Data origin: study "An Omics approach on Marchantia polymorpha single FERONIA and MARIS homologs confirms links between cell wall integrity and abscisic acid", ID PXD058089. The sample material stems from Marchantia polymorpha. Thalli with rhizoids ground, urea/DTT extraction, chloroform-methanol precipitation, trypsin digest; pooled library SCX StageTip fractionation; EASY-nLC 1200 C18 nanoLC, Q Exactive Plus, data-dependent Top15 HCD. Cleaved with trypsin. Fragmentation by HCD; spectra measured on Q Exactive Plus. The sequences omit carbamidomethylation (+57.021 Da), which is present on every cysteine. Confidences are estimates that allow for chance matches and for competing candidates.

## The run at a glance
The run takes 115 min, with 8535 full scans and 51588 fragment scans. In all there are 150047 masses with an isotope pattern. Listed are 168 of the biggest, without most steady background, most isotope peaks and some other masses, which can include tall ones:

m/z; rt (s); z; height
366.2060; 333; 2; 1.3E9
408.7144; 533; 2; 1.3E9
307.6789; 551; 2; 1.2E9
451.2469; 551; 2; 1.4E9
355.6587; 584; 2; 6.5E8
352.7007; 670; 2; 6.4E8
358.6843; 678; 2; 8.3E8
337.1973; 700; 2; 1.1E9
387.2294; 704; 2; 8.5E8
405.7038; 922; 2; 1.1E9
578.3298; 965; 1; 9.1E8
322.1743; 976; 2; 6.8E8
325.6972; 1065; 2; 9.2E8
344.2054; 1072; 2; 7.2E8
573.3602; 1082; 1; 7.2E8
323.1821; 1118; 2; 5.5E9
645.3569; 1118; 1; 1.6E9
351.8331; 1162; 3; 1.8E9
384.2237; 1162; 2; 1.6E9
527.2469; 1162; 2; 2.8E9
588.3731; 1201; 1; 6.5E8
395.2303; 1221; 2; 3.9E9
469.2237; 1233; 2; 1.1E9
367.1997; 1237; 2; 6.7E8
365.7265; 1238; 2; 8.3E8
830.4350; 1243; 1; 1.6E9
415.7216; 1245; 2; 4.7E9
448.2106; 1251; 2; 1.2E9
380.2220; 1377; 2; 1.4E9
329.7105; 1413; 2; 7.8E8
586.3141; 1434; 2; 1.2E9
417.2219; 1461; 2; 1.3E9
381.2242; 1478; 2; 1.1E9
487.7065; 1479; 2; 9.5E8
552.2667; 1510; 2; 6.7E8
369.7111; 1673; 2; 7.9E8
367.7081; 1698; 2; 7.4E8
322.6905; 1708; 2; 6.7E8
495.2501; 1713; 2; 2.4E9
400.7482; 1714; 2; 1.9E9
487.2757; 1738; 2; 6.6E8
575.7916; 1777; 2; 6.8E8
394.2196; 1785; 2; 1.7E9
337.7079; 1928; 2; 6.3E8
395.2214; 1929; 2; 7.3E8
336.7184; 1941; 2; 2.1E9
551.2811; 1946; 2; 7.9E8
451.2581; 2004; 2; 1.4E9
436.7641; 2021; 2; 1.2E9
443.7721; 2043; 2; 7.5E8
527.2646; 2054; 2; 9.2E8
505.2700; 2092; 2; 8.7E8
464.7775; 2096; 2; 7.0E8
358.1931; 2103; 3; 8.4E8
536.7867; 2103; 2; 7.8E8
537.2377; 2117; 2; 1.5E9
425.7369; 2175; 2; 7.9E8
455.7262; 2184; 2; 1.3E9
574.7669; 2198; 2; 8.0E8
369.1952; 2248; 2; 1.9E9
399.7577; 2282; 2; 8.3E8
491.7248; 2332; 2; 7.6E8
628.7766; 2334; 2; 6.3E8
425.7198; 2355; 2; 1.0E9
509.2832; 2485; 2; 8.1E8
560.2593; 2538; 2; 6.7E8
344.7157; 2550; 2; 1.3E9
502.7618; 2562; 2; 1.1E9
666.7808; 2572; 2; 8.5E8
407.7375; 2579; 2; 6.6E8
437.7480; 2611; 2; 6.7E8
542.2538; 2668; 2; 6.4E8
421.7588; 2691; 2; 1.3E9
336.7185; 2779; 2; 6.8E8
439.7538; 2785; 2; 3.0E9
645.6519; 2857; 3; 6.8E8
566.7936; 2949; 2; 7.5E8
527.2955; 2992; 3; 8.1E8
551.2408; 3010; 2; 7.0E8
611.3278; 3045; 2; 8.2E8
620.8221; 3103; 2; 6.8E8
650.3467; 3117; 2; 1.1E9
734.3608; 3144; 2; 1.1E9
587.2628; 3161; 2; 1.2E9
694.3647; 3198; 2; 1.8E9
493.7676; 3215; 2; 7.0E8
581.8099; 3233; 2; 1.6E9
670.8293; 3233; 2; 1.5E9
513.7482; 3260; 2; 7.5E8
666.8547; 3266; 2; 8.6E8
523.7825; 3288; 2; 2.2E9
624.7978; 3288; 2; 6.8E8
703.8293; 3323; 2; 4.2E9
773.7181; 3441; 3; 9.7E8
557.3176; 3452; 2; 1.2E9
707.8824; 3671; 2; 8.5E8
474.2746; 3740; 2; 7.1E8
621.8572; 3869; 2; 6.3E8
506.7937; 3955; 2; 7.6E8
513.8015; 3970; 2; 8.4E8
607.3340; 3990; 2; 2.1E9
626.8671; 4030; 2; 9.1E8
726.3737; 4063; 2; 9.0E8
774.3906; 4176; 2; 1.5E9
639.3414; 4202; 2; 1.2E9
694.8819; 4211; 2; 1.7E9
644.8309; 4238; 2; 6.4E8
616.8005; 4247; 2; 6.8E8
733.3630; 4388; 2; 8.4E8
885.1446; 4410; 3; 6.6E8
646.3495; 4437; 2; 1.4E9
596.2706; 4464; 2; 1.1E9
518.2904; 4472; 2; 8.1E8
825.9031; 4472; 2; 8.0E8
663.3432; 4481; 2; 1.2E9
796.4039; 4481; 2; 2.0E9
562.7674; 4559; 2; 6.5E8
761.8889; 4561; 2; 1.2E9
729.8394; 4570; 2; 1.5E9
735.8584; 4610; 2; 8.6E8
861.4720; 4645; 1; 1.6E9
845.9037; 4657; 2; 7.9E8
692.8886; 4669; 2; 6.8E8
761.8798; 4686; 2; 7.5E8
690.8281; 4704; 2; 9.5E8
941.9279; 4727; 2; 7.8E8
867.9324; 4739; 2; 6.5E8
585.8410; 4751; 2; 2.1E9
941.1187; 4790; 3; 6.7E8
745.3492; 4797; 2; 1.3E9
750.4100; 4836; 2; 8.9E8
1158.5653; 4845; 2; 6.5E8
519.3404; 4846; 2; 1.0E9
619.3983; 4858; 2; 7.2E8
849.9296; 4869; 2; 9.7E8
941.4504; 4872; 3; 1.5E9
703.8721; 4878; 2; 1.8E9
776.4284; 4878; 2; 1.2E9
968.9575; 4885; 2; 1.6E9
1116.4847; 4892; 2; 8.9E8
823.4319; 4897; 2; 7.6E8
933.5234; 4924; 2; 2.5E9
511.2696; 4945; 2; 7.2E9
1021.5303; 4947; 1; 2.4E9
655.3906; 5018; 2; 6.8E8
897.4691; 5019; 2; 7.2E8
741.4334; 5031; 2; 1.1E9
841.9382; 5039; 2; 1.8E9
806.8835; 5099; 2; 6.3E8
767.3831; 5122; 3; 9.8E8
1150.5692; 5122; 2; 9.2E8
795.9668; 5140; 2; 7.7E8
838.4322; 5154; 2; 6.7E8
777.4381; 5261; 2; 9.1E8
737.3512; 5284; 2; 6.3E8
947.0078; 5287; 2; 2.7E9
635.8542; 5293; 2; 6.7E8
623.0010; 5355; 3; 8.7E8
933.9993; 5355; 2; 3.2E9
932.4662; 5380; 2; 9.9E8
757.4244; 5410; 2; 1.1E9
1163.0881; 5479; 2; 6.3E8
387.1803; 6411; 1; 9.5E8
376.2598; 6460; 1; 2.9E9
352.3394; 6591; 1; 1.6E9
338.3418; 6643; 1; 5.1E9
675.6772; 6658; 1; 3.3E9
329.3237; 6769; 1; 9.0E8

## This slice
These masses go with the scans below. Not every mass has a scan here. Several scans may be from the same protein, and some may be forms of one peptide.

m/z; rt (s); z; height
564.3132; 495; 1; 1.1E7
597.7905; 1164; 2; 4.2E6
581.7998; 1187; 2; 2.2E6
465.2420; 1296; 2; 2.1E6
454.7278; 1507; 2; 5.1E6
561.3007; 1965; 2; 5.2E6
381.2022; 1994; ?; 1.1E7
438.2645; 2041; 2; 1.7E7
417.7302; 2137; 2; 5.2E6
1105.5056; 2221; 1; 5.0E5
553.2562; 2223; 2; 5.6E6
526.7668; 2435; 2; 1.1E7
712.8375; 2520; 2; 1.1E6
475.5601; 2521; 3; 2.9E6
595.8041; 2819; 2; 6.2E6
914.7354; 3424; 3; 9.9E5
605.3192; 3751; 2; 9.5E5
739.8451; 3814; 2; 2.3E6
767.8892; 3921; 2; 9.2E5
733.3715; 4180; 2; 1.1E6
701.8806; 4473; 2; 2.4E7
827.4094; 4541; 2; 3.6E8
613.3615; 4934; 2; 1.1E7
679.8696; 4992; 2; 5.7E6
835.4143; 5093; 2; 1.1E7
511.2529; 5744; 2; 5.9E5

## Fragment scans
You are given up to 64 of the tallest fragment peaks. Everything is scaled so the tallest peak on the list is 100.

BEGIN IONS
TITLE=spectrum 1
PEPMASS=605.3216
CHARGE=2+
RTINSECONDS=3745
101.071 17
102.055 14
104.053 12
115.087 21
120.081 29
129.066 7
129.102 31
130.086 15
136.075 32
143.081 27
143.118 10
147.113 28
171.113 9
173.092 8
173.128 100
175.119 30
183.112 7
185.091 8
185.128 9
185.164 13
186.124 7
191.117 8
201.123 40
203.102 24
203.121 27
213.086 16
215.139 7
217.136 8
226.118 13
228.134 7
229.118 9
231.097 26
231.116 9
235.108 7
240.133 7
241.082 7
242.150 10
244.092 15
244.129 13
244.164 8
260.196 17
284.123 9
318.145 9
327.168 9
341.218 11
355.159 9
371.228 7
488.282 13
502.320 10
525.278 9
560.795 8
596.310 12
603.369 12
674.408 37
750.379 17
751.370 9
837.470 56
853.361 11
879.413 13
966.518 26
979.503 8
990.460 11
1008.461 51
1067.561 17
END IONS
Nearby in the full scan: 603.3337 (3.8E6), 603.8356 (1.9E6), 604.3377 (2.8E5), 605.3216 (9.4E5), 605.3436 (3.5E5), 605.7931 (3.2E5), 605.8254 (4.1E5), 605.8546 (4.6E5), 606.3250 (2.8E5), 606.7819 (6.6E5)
Peak labels: y1 147.113, y2 260.196, y4 502.320, y5 603.369, y6 674.408, y7 837.470, y8 966.518, y9 1067.561, b2 143.081, b3 244.129, y1-H2O 129.102, y1-NH3 130.086, y3-H2O 371.228, y9-H2O++ 525.278, y10-H2O++ 560.795, b3-H2O 226.118, b4-H2O 355.159, a2 115.087, p-H2O++ 596.310, imm(E) 102.055, imm(Y) 136.075
Likeliest peptide: AATEYATLELK
Certainty: 0.99
Source protein: GB1/RHD3-type G domain-containing protein (Mp_5g01230, A0AAF6BDQ5)

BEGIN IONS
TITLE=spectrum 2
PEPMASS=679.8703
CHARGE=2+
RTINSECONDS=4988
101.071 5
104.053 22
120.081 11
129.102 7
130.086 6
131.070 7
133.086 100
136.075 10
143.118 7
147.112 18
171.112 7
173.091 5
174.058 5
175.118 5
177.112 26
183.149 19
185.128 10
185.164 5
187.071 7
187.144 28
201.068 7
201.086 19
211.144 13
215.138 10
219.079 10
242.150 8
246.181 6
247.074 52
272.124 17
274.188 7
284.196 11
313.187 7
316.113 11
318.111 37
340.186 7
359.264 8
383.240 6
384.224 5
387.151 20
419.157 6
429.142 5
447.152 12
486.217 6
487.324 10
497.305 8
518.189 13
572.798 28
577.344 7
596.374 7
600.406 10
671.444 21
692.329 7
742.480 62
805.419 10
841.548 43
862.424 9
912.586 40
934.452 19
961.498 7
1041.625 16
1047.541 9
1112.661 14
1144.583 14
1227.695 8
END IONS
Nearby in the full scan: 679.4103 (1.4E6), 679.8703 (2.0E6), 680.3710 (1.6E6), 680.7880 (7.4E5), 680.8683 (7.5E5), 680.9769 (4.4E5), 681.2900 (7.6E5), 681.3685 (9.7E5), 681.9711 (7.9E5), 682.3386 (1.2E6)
Peak labels: y1 147.112, y2 246.181, y3 359.264, y4 487.324, y5 600.406, y6 671.444, y7 742.480, y8 841.548, y9 912.586, y10 1041.625, y11 1112.661, y12 1227.695, b2 247.074, b3 318.111, b4 447.152, b5 518.189, y1-H2O 129.102, y1-NH3 130.086, b4-H2O 429.142, a2 219.079, a4 419.157, int(AV-CO) 143.118, int(AV) 171.112, int(AE-CO) 173.091, int(AL) 185.128, int(DA) 187.071, int(AE) 201.086, int(LQ) 242.150, int(AEA) 272.124, int(ALQ) 313.187, int(DAE) 316.113, int(AALQ) 384.224, int(DAEA) 387.151, imm(Q) 101.071, imm(M) 104.053
Likeliest peptide: MDAEAVAALQLVK
Certainty: 0.99
Source protein: GB1/RHD3-type G domain-containing protein (Mp_5g01230, A0AAF6BDQ5)

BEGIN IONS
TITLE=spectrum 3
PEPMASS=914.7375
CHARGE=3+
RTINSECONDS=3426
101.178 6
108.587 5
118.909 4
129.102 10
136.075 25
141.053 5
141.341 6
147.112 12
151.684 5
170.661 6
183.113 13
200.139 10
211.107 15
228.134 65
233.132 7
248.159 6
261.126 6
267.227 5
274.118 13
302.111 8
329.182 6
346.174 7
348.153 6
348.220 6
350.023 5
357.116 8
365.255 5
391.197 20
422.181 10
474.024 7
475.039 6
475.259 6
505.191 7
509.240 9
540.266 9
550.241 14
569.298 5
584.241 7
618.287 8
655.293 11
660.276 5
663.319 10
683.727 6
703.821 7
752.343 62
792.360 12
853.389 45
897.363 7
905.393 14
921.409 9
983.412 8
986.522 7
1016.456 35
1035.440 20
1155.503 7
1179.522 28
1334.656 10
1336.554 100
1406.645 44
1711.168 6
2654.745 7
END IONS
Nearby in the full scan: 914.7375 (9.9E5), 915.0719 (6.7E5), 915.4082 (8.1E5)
Peak labels: -
Likeliest peptide: unassigned

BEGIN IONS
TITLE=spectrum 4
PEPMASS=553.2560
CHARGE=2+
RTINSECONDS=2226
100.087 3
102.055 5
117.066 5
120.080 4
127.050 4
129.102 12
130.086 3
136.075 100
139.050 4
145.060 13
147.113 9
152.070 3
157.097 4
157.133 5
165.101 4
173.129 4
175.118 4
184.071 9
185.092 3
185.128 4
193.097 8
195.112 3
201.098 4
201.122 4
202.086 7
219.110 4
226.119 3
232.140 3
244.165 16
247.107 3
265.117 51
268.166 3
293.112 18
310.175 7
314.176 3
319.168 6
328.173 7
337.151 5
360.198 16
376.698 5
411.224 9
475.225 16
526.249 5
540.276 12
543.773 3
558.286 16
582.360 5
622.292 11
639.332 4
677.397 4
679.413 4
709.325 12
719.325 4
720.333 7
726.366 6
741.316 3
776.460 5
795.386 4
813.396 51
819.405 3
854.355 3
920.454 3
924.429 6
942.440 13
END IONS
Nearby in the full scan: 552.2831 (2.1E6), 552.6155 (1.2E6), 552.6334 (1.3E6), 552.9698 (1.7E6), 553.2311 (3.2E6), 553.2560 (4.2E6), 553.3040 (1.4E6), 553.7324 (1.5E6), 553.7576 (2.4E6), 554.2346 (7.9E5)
Peak labels: y1 147.113, y2 310.175, y3 411.224, y4 526.249, y5 639.332, y6 726.366, y7 813.396, y8 942.440, b2 293.112, y1-H2O 129.102, y1-NH3 130.086, y7-H2O 795.386, y8-H2O 924.429, a2 265.117, int(SL-CO) 173.129, int(SL) 201.122, imm(E) 102.055, imm(Y) 136.075
Likeliest peptide: YESSLDTYK
Certainty: 0.99
Source protein: GB1/RHD3-type G domain-containing protein (Mp_5g01230, A0AAF6BDQ5)

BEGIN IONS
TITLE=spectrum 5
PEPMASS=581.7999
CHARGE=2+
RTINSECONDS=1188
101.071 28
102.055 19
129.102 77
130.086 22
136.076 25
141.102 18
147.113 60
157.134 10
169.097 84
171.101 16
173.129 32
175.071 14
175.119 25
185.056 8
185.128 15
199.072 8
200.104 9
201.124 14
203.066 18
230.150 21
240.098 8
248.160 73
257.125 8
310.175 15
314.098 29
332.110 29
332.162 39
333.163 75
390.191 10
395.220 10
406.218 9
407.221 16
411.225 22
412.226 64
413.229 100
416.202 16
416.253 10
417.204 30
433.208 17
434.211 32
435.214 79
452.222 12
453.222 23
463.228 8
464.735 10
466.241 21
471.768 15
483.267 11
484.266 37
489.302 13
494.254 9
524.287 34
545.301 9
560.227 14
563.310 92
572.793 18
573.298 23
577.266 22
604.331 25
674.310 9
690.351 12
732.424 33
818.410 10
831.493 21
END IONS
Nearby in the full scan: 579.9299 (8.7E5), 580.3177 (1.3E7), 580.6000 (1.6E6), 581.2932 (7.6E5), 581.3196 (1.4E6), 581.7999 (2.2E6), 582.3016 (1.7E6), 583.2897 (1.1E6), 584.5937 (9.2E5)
Peak labels: y1 147.113, y2 248.160, y4 489.302, y5 604.331, y6 732.424, y7 831.493, y7++ 416.253, y9++ 524.287, b2 203.066, b3 332.110, y1-H2O 129.102, y1-NH3 130.086, y2-H2O 230.150, y8-H2O++ 471.768, b2-H2O 185.056, b3-H2O 314.098, a2 175.071, p-H2O++ 572.793, imm(Q) 101.071, imm(E) 102.055, p-H2O++ isotope 573.298
Likeliest peptide: DSEVKDLQTK
Certainty: 0.99
Source protein: GB1/RHD3-type G domain-containing protein (Mp_5g01230, A0AAF6BDQ5)

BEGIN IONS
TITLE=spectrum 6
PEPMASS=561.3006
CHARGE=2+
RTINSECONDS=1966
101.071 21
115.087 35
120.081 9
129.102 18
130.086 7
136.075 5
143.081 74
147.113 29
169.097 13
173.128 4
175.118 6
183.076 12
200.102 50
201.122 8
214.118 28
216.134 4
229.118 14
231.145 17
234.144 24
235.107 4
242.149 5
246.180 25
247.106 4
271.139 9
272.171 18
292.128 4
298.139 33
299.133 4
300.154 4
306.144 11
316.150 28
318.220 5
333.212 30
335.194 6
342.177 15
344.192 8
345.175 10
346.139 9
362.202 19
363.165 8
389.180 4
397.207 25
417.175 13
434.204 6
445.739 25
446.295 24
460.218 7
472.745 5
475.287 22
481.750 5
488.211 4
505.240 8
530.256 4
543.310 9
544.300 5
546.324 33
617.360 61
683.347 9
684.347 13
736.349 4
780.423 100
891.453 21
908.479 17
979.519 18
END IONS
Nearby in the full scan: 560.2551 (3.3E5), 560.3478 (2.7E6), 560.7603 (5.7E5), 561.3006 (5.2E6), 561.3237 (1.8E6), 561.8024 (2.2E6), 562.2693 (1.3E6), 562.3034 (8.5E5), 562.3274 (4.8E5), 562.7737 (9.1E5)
Peak labels: y1 147.113, y2 234.144, y3 362.202, y4 475.287, y5 546.324, y6 617.360, y7 780.423, y8 908.479, y9 979.519, b2 143.081, b3 214.118, b4 342.177, b5 505.240, y1-H2O 129.102, y1-NH3 130.086, y2-H2O 216.134, y3-H2O 344.192, y3-NH3 345.175, y8-NH3 891.453, y8-H2O++ 445.739, y9-NH3++ 481.750, b5-NH3 488.211, a2 115.087, int(AQ) 200.102, int(YA) 235.107, int(LQ) 242.149, int(AAQ) 271.139, int(QY) 292.128, int(YAA) 306.144, int(AQY) 363.165, int(AAQY) 434.204, imm(Q) 101.071, imm(Y) 136.075
Likeliest peptide: AAAQYAALQSK
Certainty: 0.99
Source protein: GB1/RHD3-type G domain-containing protein (Mp_5g01230, A0AAF6BDQ5)

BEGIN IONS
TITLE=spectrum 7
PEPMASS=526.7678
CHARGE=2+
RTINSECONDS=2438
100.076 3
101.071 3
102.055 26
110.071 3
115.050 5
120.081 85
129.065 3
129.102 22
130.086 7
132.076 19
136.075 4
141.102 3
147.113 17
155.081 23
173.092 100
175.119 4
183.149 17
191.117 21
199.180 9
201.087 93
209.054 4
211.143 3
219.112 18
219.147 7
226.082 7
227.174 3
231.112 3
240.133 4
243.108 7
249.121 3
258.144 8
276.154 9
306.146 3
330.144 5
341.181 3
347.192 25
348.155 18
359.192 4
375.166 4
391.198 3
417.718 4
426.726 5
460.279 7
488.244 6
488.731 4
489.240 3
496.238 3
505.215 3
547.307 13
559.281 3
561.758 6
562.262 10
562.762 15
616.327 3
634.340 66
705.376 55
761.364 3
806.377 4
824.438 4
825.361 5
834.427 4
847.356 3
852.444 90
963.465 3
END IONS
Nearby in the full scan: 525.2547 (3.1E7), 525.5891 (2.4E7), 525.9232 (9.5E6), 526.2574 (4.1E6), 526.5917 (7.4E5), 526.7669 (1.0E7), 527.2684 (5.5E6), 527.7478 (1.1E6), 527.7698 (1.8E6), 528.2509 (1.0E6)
Peak labels: y1 147.113, y2 276.154, y3 347.192, y4 460.279, y5 547.307, y6 634.340, y7 705.376, y8 852.444, y8++ 426.726, b2 201.087, b3 348.155, y1-H2O 129.102, y1-NH3 130.086, y2-H2O 258.144, y6-H2O 616.327, y8-H2O 834.427, y8-H2O++ 417.718, b3-H2O 330.144, a2 173.092, int(FA-CO) 191.117, int(FA) 219.112, int(FAS) 306.146, int(ASSI) 359.192, imm(E) 102.055, imm(F) 120.081
Likeliest peptide: AEFASSIAEK
Certainty: 0.99
Source protein: GB1/RHD3-type G domain-containing protein (Mp_5g01230, A0AAF6BDQ5)

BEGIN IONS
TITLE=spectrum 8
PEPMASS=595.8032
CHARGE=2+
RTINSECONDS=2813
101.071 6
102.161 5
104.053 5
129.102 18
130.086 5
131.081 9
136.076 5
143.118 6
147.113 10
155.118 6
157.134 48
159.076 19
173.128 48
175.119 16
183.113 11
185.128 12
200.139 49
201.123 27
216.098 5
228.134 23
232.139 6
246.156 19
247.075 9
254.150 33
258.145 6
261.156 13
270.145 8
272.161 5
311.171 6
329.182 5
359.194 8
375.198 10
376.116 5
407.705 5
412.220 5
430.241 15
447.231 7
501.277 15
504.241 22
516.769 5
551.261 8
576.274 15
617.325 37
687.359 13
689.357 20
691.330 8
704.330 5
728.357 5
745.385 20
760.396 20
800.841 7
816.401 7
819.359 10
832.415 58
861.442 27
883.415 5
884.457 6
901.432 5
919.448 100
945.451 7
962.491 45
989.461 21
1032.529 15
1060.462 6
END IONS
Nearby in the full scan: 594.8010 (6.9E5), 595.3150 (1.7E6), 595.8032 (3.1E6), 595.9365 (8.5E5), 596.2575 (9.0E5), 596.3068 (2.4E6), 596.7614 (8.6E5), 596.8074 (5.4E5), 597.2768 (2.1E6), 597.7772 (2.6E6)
Peak labels: y1 175.119, y2 246.156, y3 375.198, y4 504.241, y5 617.325, y6 745.385, y7 832.415, y8 919.448, y9 1032.529, y9++ 516.769, b2 159.076, b3 272.161, b4 359.194, b9 945.451, y6-NH3 728.357, y7-H2O++ 407.705, y8-H2O 901.432, b3-H2O 254.150, a2 131.081, int(SL-CO) 173.128, int(SL-H2O) 183.113, int(SL) 201.123, int(SQ) 216.098, int(SQL-H2O) 311.171, int(SQL) 329.182, imm(Q) 101.071
Likeliest peptide: ASLSSQLEEAR
Certainty: 0.99
Source protein: GB1/RHD3-type G domain-containing protein (Mp_5g01230, A0AAF6BDQ5)
Likely interfering peptide: MDEEWAPASR, charge 2, m/z 596.26; its peaks: b2 247.075, b3 376.116, y4 430.241, y5 501.277, y6 687.359, y7 816.401, y9 1060.462

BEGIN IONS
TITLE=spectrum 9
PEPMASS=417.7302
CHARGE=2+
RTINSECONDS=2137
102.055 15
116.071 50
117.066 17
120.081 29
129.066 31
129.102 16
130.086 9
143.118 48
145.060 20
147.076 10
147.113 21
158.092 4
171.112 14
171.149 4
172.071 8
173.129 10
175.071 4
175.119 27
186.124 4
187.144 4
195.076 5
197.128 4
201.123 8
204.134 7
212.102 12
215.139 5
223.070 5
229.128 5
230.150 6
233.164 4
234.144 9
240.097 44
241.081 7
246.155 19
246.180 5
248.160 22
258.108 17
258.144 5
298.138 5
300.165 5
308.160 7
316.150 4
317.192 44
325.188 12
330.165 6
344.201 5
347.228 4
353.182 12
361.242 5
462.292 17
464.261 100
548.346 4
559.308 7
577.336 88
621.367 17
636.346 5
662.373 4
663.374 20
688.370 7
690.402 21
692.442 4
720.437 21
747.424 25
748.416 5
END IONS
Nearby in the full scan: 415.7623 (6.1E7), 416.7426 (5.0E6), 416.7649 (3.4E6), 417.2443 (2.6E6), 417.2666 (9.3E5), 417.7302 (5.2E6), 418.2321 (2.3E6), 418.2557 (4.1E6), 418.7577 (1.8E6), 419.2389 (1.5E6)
Peak labels: y1 147.113, y2 248.160, y3 361.242, y4 462.292, y6 690.402, y7 747.424, b2 145.060, b3 258.144, y1-H2O 129.102, y1-NH3 130.086, y5-H2O 559.308, a2 117.066, a3 230.150
Likeliest peptide: SGLDTLTK
Certainty: 0.98
Source protein: GB1/RHD3-type G domain-containing protein (Mp_5g01230, A0AAF6BDQ5)

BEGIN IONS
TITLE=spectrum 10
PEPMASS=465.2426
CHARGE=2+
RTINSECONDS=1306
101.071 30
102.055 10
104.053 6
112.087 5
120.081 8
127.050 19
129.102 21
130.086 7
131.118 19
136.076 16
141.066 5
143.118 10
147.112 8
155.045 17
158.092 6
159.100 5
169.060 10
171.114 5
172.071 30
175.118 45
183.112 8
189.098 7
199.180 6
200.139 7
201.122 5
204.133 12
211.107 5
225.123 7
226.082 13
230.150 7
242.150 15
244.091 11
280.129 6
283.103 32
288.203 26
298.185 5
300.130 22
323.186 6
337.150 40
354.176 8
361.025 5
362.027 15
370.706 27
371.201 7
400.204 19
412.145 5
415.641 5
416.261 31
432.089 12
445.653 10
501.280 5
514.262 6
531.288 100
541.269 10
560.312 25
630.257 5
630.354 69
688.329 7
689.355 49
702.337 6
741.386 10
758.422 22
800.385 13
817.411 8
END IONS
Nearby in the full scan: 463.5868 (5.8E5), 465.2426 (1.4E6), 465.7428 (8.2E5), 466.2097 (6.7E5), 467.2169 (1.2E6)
Peak labels: y1 175.118, y2 288.203, y3 416.261, y4 531.288, y5 630.354, b2 172.071, b3 300.130, y1-NH3 158.092, y4-NH3 514.262, y6-NH3 741.386, y6-H2O++ 370.706, y6-NH3++ 371.201, b2-NH3 155.045, b3-NH3 283.103, int(QL) 242.150, int(DQ) 244.091, imm(Q) 101.071, imm(R-NH3) 112.087
Likeliest peptide: GNQVDQLR
Certainty: 0.99
Source protein: Protein DA1-like domain-containing protein (AXG93_500s1030, A0A176WT90)

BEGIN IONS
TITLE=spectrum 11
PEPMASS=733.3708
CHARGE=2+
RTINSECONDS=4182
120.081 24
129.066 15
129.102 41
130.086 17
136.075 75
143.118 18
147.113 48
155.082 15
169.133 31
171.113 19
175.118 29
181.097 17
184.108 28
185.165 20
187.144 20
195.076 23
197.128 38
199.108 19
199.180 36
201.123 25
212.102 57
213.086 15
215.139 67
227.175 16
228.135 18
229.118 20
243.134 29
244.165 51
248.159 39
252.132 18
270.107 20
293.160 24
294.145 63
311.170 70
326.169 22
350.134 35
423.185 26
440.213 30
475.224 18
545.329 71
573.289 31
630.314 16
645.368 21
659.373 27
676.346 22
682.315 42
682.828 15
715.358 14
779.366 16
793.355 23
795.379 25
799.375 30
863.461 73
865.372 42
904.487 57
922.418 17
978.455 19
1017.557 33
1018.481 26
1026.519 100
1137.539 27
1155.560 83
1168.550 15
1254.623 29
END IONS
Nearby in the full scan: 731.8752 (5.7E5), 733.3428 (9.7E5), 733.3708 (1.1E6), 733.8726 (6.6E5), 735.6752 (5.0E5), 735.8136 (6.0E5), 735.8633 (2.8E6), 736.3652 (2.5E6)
Peak labels: y1 147.113, y2 248.159, y5 545.329, y6 659.373, y8 863.461, y9 1026.519, y10 1155.560, y11 1254.623, y12++ 676.346, b2 212.102, b3 311.170, b4 440.213, y1-H2O 129.102, y1-NH3 130.086, b2-NH3 195.076, b3-H2O 293.160, b3-NH3 294.145, b4-NH3 423.185, a2 184.108, int(PV-CO) 169.133, int(LT-CO) 187.144, int(PV) 197.128, int(SL) 201.123, int(LT) 215.139, int(VE) 229.118, int(PVE) 326.169, int(EYG) 350.134, imm(F) 120.081, imm(Y) 136.075
Likeliest peptide: NPVEYGFNPSLTK
Certainty: 0.99
Source protein: GDSL esterase/lipase (Mp_5g15960, A0AAF6BIU0)

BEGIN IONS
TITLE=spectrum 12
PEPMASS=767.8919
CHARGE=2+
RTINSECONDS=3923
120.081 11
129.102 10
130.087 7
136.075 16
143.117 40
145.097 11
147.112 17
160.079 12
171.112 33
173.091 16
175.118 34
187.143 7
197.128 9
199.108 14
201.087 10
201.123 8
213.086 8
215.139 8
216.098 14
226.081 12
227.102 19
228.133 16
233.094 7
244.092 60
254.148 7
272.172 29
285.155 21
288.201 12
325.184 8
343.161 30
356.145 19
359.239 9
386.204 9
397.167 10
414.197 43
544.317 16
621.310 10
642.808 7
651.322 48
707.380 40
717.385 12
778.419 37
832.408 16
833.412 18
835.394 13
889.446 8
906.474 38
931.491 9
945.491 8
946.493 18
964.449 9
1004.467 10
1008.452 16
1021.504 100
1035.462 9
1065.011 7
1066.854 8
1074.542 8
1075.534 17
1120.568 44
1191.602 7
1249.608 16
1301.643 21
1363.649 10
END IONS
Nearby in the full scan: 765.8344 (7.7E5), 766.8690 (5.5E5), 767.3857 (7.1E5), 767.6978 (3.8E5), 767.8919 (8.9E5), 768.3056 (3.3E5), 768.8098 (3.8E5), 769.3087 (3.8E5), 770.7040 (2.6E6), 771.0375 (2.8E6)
Peak labels: y1 175.118, y2 288.201, y3 359.239, y5 544.317, y6 707.380, y7 778.419, y8 906.474, y9 1021.504, y10 1120.568, y11 1249.608, y12 1363.649, b2 171.112, b3 285.155, b4 414.197, y8-NH3 889.446, y9-NH3 1004.467, b4-NH3 397.167, a2 143.117, a4 386.204, int(NE-CO) 216.098, int(NE-H2O) 226.081, int(NE) 244.092, int(VNE) 343.161, imm(Y) 136.075
Likeliest peptide: AVNEVDQAYNAALR at M+1
Certainty: 0.99
Source protein: GDSL esterase/lipase (Mp_5g15960, A0AAF6BIU0)

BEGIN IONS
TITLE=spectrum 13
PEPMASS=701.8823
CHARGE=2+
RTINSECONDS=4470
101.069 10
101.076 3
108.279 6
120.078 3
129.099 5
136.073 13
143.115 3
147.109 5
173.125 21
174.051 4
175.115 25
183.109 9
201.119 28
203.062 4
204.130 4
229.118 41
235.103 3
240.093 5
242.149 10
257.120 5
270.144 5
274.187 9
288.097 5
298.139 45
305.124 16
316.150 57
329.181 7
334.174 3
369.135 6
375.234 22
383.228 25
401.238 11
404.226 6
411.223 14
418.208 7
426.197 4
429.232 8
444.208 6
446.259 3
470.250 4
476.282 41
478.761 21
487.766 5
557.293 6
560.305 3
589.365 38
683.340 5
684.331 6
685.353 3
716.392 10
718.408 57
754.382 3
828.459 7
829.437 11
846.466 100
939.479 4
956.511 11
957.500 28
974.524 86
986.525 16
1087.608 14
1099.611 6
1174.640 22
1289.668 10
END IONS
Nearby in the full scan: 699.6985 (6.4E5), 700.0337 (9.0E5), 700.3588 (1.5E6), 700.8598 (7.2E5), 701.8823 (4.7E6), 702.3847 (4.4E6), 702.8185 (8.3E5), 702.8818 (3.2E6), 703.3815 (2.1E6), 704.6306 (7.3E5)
Peak labels: y2 274.187, y3 375.234, y4 476.282, y5 589.365, y6 718.408, y7 846.466, y8 974.524, y8++ 487.766, y9 1087.608, y10 1174.640, y11 1289.668, b2 229.118, b3 316.150, b4 429.232, b5 557.293, b6 685.353, y7-H2O 828.459, y7-NH3 829.437, y8-H2O 956.511, y8-NH3 957.500, y8-H2O++ 478.761, b3-H2O 298.139, b4-H2O 411.223, a4 401.238, int(LQ) 242.149, int(SLQ) 329.181, int(DSLQ) 444.208
Likeliest peptide: LDSLQQELTTVR
Certainty: 0.99
Source protein: GB1/RHD3-type G domain-containing protein (Mp_5g01230, A0AAF6BDQ5)

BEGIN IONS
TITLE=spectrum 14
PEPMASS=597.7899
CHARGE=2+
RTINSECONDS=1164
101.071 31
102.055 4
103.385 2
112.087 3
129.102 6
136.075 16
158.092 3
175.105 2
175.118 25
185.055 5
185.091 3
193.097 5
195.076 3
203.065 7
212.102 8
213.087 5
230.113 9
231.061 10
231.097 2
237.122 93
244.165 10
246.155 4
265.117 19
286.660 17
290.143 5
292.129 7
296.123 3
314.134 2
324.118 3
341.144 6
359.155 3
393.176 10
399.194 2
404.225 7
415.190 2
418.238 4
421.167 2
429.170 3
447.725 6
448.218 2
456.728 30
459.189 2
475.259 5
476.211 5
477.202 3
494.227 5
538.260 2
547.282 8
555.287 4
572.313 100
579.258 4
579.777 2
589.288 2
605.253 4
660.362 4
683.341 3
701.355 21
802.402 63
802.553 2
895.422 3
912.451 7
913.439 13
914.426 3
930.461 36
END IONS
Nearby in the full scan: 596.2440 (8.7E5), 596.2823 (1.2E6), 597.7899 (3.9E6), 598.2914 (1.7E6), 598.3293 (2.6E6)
Peak labels: y1 175.118, y2 246.155, y4 404.225, y5 475.259, y6 572.313, y6++ 286.660, y7 701.355, y8 802.402, y9 930.461, b2 265.117, b3 393.176, b4 494.227, y1-NH3 158.092, y6-NH3 555.287, y7-H2O 683.341, y9-H2O 912.451, y9-NH3 913.439, y9-H2O++ 456.728, y10-H2O++ 538.260, b4-H2O 476.211, b5-H2O 605.253, a2 237.122, int(QT-H2O) 212.102, int(TE-H2O) 213.087, int(QT) 230.113, int(TE) 231.097, int(YQ) 292.129, int(QTE-H2O) 341.144, int(QTE) 359.155, imm(Q) 101.071, imm(E) 102.055, imm(R-NH3) 112.087, imm(Y) 136.075
Likeliest peptide: TYQTEPAGTAR
Certainty: 0.99
Source protein: GB1/RHD3-type G domain-containing protein (Mp_5g01230, A0AAF6BDQ5)

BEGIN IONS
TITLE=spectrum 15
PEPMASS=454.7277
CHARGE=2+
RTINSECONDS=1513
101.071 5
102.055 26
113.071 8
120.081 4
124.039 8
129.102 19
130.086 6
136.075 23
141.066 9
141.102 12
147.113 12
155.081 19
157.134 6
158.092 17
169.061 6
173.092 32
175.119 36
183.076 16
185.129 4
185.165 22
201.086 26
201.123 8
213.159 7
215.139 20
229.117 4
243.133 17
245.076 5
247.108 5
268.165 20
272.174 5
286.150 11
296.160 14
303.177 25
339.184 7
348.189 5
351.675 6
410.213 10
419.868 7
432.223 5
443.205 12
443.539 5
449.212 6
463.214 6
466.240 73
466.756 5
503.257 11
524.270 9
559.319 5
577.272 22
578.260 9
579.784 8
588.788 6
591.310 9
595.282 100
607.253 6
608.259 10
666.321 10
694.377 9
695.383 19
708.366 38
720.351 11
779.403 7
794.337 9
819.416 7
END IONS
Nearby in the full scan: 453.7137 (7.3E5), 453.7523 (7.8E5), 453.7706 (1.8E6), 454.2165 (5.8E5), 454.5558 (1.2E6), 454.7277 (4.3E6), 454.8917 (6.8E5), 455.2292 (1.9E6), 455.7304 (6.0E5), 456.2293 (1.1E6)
Peak labels: y1 175.119, y3 303.177, y4 432.223, y5 503.257, y6 666.321, y7 779.403, b2 243.133, y1-NH3 158.092, y3-NH3 286.150, a1 102.055, a2 215.139, int(LYA) 348.189, imm(Y) 136.075
Likeliest peptide: ELYAEGAR
Certainty: 0.95
Source protein: GDSL esterase/lipase (AXG93_3102s1410, A0A176W8H8)

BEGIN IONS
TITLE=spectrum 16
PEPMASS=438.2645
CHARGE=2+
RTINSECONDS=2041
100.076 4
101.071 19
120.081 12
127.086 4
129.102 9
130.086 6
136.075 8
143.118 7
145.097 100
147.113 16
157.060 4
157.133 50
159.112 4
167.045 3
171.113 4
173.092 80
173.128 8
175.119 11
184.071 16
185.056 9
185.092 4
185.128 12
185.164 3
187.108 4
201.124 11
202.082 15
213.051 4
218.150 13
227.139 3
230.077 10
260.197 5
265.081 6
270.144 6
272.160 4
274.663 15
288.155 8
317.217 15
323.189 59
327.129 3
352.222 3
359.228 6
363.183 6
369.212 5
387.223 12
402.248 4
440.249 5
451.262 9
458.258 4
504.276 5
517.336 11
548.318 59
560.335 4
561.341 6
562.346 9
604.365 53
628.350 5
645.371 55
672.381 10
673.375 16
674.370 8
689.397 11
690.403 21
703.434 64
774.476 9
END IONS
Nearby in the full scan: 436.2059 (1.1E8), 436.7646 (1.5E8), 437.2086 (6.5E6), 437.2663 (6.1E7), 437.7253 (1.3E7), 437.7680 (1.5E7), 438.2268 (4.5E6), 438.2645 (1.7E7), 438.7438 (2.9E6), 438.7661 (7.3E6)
Peak labels: y1 147.113, y2 218.150, y3 317.217, y5 517.336, y6 604.365, y7 703.434, y7++ 352.222, y8 774.476, b2 173.092, b3 272.160, y1-H2O 129.102, y1-NH3 130.086, y2-NH3 201.124, a2 145.097, int(SSI-H2O) 270.144, int(SSI) 288.155, int(VSSI) 387.223
Likeliest peptide: TAVSSIVAK
Certainty: 0.99
Source protein: S-adenosylmethionine transporter (AXG93_424s1010, A0A176WBD7)

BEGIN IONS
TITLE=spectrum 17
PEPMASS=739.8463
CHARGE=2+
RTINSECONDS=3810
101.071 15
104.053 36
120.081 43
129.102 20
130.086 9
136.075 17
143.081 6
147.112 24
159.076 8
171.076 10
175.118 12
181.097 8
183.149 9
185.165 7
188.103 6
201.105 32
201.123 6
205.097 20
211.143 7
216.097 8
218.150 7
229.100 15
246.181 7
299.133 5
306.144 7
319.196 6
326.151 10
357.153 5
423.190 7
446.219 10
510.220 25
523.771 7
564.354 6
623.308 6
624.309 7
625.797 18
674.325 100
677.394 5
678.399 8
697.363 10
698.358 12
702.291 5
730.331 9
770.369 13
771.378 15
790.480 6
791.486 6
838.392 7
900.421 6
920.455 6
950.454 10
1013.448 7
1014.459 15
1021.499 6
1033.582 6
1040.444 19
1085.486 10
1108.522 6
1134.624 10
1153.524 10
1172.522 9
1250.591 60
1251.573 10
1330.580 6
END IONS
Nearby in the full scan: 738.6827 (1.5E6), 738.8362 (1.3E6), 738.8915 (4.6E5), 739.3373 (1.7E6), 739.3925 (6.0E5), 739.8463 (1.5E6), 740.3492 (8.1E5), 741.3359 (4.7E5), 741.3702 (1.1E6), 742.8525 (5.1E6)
Peak labels: y1 147.112, y2 218.150, y3 319.196, y8 838.392, y10 1040.444, y11 1153.524, y12 1250.591, y12++ 625.797, y13++ 674.325, b2 229.100, b3 326.151, y1-H2O 129.102, y1-NH3 130.086, y2-NH3 201.123, a2 201.105, int(PL-CO) 183.149, int(PL) 211.143, imm(M) 104.053
Likeliest peptide: MPPLSDSSDVMTAK
Certainty: 0.99
Source protein: Uncharacterized protein (Mp_5g05300, A0AAF6BF65)

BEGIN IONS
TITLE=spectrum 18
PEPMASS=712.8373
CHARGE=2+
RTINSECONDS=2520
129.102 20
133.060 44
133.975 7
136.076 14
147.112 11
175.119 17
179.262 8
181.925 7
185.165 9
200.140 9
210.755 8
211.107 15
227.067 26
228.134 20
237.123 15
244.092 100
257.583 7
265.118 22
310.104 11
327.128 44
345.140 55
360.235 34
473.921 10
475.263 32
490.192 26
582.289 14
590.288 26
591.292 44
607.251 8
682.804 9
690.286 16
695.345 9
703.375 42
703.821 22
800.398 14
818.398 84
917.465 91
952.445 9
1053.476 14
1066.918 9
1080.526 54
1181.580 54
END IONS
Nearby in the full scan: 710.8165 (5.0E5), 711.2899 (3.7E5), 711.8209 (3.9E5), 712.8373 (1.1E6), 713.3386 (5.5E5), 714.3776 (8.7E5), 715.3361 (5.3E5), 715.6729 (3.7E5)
Peak labels: y1 147.112, y3 360.235, y4 475.263, y5 590.288, y6 703.375, y7 818.398, y8 917.465, y9 1080.526, y10 1181.580, y10++ 591.292, b2 244.092, b3 345.140, y1-H2O 129.102, y10-H2O++ 582.289, b2-NH3 227.067, b3-H2O 327.128, b4-H2O 490.192, int(TY-CO) 237.123, int(TY) 265.118, imm(Y) 136.076
Likeliest peptide: DQTYVDLDDGRK
Certainty: 0.99
Source protein: Protein DA1-like domain-containing protein (AXG93_500s1030, A0A176WT90)

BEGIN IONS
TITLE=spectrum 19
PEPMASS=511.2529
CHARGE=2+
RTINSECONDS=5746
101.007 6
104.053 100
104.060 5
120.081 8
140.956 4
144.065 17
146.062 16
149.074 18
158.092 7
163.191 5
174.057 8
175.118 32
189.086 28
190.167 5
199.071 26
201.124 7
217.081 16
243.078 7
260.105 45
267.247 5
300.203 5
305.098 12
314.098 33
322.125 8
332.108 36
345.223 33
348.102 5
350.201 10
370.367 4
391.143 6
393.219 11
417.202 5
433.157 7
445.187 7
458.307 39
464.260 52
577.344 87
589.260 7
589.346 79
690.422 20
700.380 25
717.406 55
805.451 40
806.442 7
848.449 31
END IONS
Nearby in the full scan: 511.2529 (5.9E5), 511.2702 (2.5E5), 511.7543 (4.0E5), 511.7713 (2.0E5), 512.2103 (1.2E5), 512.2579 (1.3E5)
Peak labels: y1 175.118, y3 345.223, y4 458.307, y5 589.346, y6 717.406, y7 848.449, b1 174.057, b2 305.098, b3 433.157, y1-NH3 158.092, y6-NH3 700.380, a1 146.062, int(MQ) 260.105, int(MQM) 391.143, imm(M) 104.053
Likeliest peptide: (ac)-MMQMLGLR
Certainty: 0.99
Source protein: GB1/RHD3-type G domain-containing protein (Mp_5g01230, A0AAF6BDQ5)
Likely interfering peptide: DTDILAAFR, charge 2, m/z 511.27; its peaks: b2 217.081, b3 332.108, y4 464.260, y5 577.344, y7 805.451

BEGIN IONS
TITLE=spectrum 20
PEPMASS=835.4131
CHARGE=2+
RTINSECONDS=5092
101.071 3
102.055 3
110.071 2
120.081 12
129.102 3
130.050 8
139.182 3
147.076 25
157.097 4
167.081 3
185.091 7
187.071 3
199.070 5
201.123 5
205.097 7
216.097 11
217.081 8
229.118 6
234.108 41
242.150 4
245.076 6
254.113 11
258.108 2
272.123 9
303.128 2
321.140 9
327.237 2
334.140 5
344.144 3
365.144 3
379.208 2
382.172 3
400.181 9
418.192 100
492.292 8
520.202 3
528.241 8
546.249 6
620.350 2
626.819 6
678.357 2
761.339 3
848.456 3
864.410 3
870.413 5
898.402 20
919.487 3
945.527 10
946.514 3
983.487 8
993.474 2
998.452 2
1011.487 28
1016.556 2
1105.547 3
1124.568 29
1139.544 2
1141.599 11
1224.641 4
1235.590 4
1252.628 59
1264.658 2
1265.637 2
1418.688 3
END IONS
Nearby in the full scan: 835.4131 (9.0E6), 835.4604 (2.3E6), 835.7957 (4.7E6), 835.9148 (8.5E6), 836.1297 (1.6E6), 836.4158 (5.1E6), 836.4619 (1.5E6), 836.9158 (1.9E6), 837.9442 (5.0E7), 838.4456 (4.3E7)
Peak labels: y1 147.076, y2 234.108, y3 321.140, y4 418.192, y5 546.249, y11 1265.637, b2 205.097, b3 334.140, b5 520.202, b7 761.339, b8 898.402, b9 1011.487, b10 1124.568, b11 1252.628, b11++ 626.819, y1-NH3 130.050, y2-H2O 216.097, y2-NH3 217.081, y3-H2O 303.128, y4-H2O 400.181, y5-H2O 528.241, b9-H2O 993.474, b11-NH3 1235.590, a8 870.413, a9 983.487, a11 1224.641, int(PS-CO) 157.097, int(PS-H2O) 167.081, int(PS) 185.091, int(GE) 187.071, int(DL-CO) 201.123, int(DL) 229.118, int(LQ) 242.150, int(PSS-H2O) 254.113, int(GEA) 258.108, int(PSS) 272.123, int(LQH) 379.208, int(LQHI) 492.292, imm(Q) 101.071, imm(E) 102.055, imm(H) 110.071, imm(F) 120.081
Likeliest peptide: FGEADLQHILQPSSQ
Certainty: 0.99
Source protein: Uncharacterized protein (Mp_5g05300, A0AAF6BF65)

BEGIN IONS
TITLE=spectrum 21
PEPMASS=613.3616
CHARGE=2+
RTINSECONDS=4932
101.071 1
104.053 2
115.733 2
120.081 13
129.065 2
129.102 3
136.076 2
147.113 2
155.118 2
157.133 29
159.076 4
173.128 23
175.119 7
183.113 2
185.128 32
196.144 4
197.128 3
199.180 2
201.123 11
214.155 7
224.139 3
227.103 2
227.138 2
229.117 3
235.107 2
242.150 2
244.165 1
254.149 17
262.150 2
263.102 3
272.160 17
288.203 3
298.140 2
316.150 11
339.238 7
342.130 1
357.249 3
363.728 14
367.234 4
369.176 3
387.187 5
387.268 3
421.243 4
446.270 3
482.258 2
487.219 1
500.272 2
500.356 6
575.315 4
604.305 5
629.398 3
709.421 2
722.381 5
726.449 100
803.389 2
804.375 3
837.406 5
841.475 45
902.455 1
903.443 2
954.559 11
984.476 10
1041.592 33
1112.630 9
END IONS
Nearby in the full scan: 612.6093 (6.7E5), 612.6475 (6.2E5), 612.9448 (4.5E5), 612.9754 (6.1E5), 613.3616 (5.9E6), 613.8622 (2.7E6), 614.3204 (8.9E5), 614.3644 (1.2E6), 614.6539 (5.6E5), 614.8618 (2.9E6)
Peak labels: y1 175.119, y2 288.203, y3 387.268, y4 500.356, y5 629.398, y6 726.449, y6++ 363.728, y7 841.475, y7++ 421.243, y8 954.559, y9 1041.592, y10 1112.630, b2 185.128, b3 272.160, b5 500.272, y6-NH3 709.421, b3-H2O 254.149, b4-H2O 367.234, b5-H2O 482.258, a2 157.133, a3 244.165, int(AS) 159.076, int(SI-CO) 173.128, int(SI-H2O) 183.113, int(SI) 201.123, int(PE) 227.103, int(ID) 229.117, int(SID-H2O) 298.140, int(SID) 316.150, int(DPE) 342.130, int(ASID) 387.187
Likeliest peptide: LASIDPELVLR
Certainty: 0.99
Source protein: MaoC-like domain-containing protein (Mp_6g12050, A0AAF6BR42)

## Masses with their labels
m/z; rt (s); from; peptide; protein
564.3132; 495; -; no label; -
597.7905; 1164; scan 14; TYQTEPAGTAR; GB1/RHD3-type G domain-containing protein (A0AAF6BDQ5)
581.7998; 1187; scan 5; DSEVKDLQTK; GB1/RHD3-type G domain-containing protein (A0AAF6BDQ5)
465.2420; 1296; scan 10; GNQVDQLR; Protein DA1-like domain-containing protein (A0A176WT90)
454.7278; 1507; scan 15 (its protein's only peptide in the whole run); ELYAEGAR; GDSL esterase/lipase (A0A176W8H8) (rests on one peptide)
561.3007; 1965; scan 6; AAAQYAALQSK; GB1/RHD3-type G domain-containing protein (A0AAF6BDQ5)
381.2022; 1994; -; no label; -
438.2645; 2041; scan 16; TAVSSIVAK; S-adenosylmethionine transporter (A0A176WBD7)
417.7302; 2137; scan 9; SGLDTLTK; GB1/RHD3-type G domain-containing protein (A0AAF6BDQ5)
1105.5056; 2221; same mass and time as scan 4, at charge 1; YESSLDTYK; GB1/RHD3-type G domain-containing protein (A0AAF6BDQ5)
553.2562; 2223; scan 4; YESSLDTYK; GB1/RHD3-type G domain-containing protein (A0AAF6BDQ5)
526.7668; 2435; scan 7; AEFASSIAEK; GB1/RHD3-type G domain-containing protein (A0AAF6BDQ5)
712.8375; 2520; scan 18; DQTYVDLDDGRK; Protein DA1-like domain-containing protein (A0A176WT90)
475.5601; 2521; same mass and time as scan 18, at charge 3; DQTYVDLDDGRK; Protein DA1-like domain-containing protein (A0A176WT90)
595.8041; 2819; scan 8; ASLSSQLEEAR; GB1/RHD3-type G domain-containing protein (A0AAF6BDQ5)
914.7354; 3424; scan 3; no label; -
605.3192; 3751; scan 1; AATEYATLELK; GB1/RHD3-type G domain-containing protein (A0AAF6BDQ5)
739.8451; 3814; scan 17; MPPLSDSSDVMTAK; Uncharacterized protein (A0AAF6BF65)
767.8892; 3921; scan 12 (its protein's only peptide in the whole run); AVNEVDQAYNAALR at M+1; GDSL esterase/lipase (A0AAF6BIU0) (rests on one peptide)
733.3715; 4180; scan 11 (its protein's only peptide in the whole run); NPVEYGFNPSLTK; GDSL esterase/lipase (A0AAF6BIU0) (rests on one peptide)
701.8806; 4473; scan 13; LDSLQQELTTVR; GB1/RHD3-type G domain-containing protein (A0AAF6BDQ5)
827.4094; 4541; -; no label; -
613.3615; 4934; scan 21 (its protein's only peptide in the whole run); LASIDPELVLR; MaoC-like domain-containing protein (A0AAF6BR42) (rests on one peptide)
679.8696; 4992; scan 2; MDAEAVAALQLVK; GB1/RHD3-type G domain-containing protein (A0AAF6BDQ5)
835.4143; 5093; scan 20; FGEADLQHILQPSSQ; Uncharacterized protein (A0AAF6BF65)
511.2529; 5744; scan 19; (ac)-MMQMLGLR; GB1/RHD3-type G domain-containing protein (A0AAF6BDQ5)

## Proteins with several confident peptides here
- Scans 1, 2, 4, 5, 6, 7, 8, 9, 13, 14 and 19: 11 peptides of GB1/RHD3-type G domain-containing protein (Mp_5g01230, A0AAF6BDQ5). These scans cover residues 1-8, 71-83, 311-318, 524-534, 563-571, 577-587, 596-606, 703-722, 948-959 and 971-981 of its 1095 residues.
- Scans 10 and 18: 2 peptides of Protein DA1-like domain-containing protein (AXG93_500s1030, A0A176WT90). These scans cover residues 266-277 and 455-462 of its 510 residues.
- Scans 11 and 12: 2 peptides of GDSL esterase/lipase (Mp_5g15960, A0AAF6BIU0). These scans cover residues 262-275 and 305-317 of its 428 residues.
- Scans 17 and 20: 2 peptides of Uncharacterized protein (Mp_5g05300, A0AAF6BF65). These scans cover residues 292-305 and 375-389 of its 389 residues.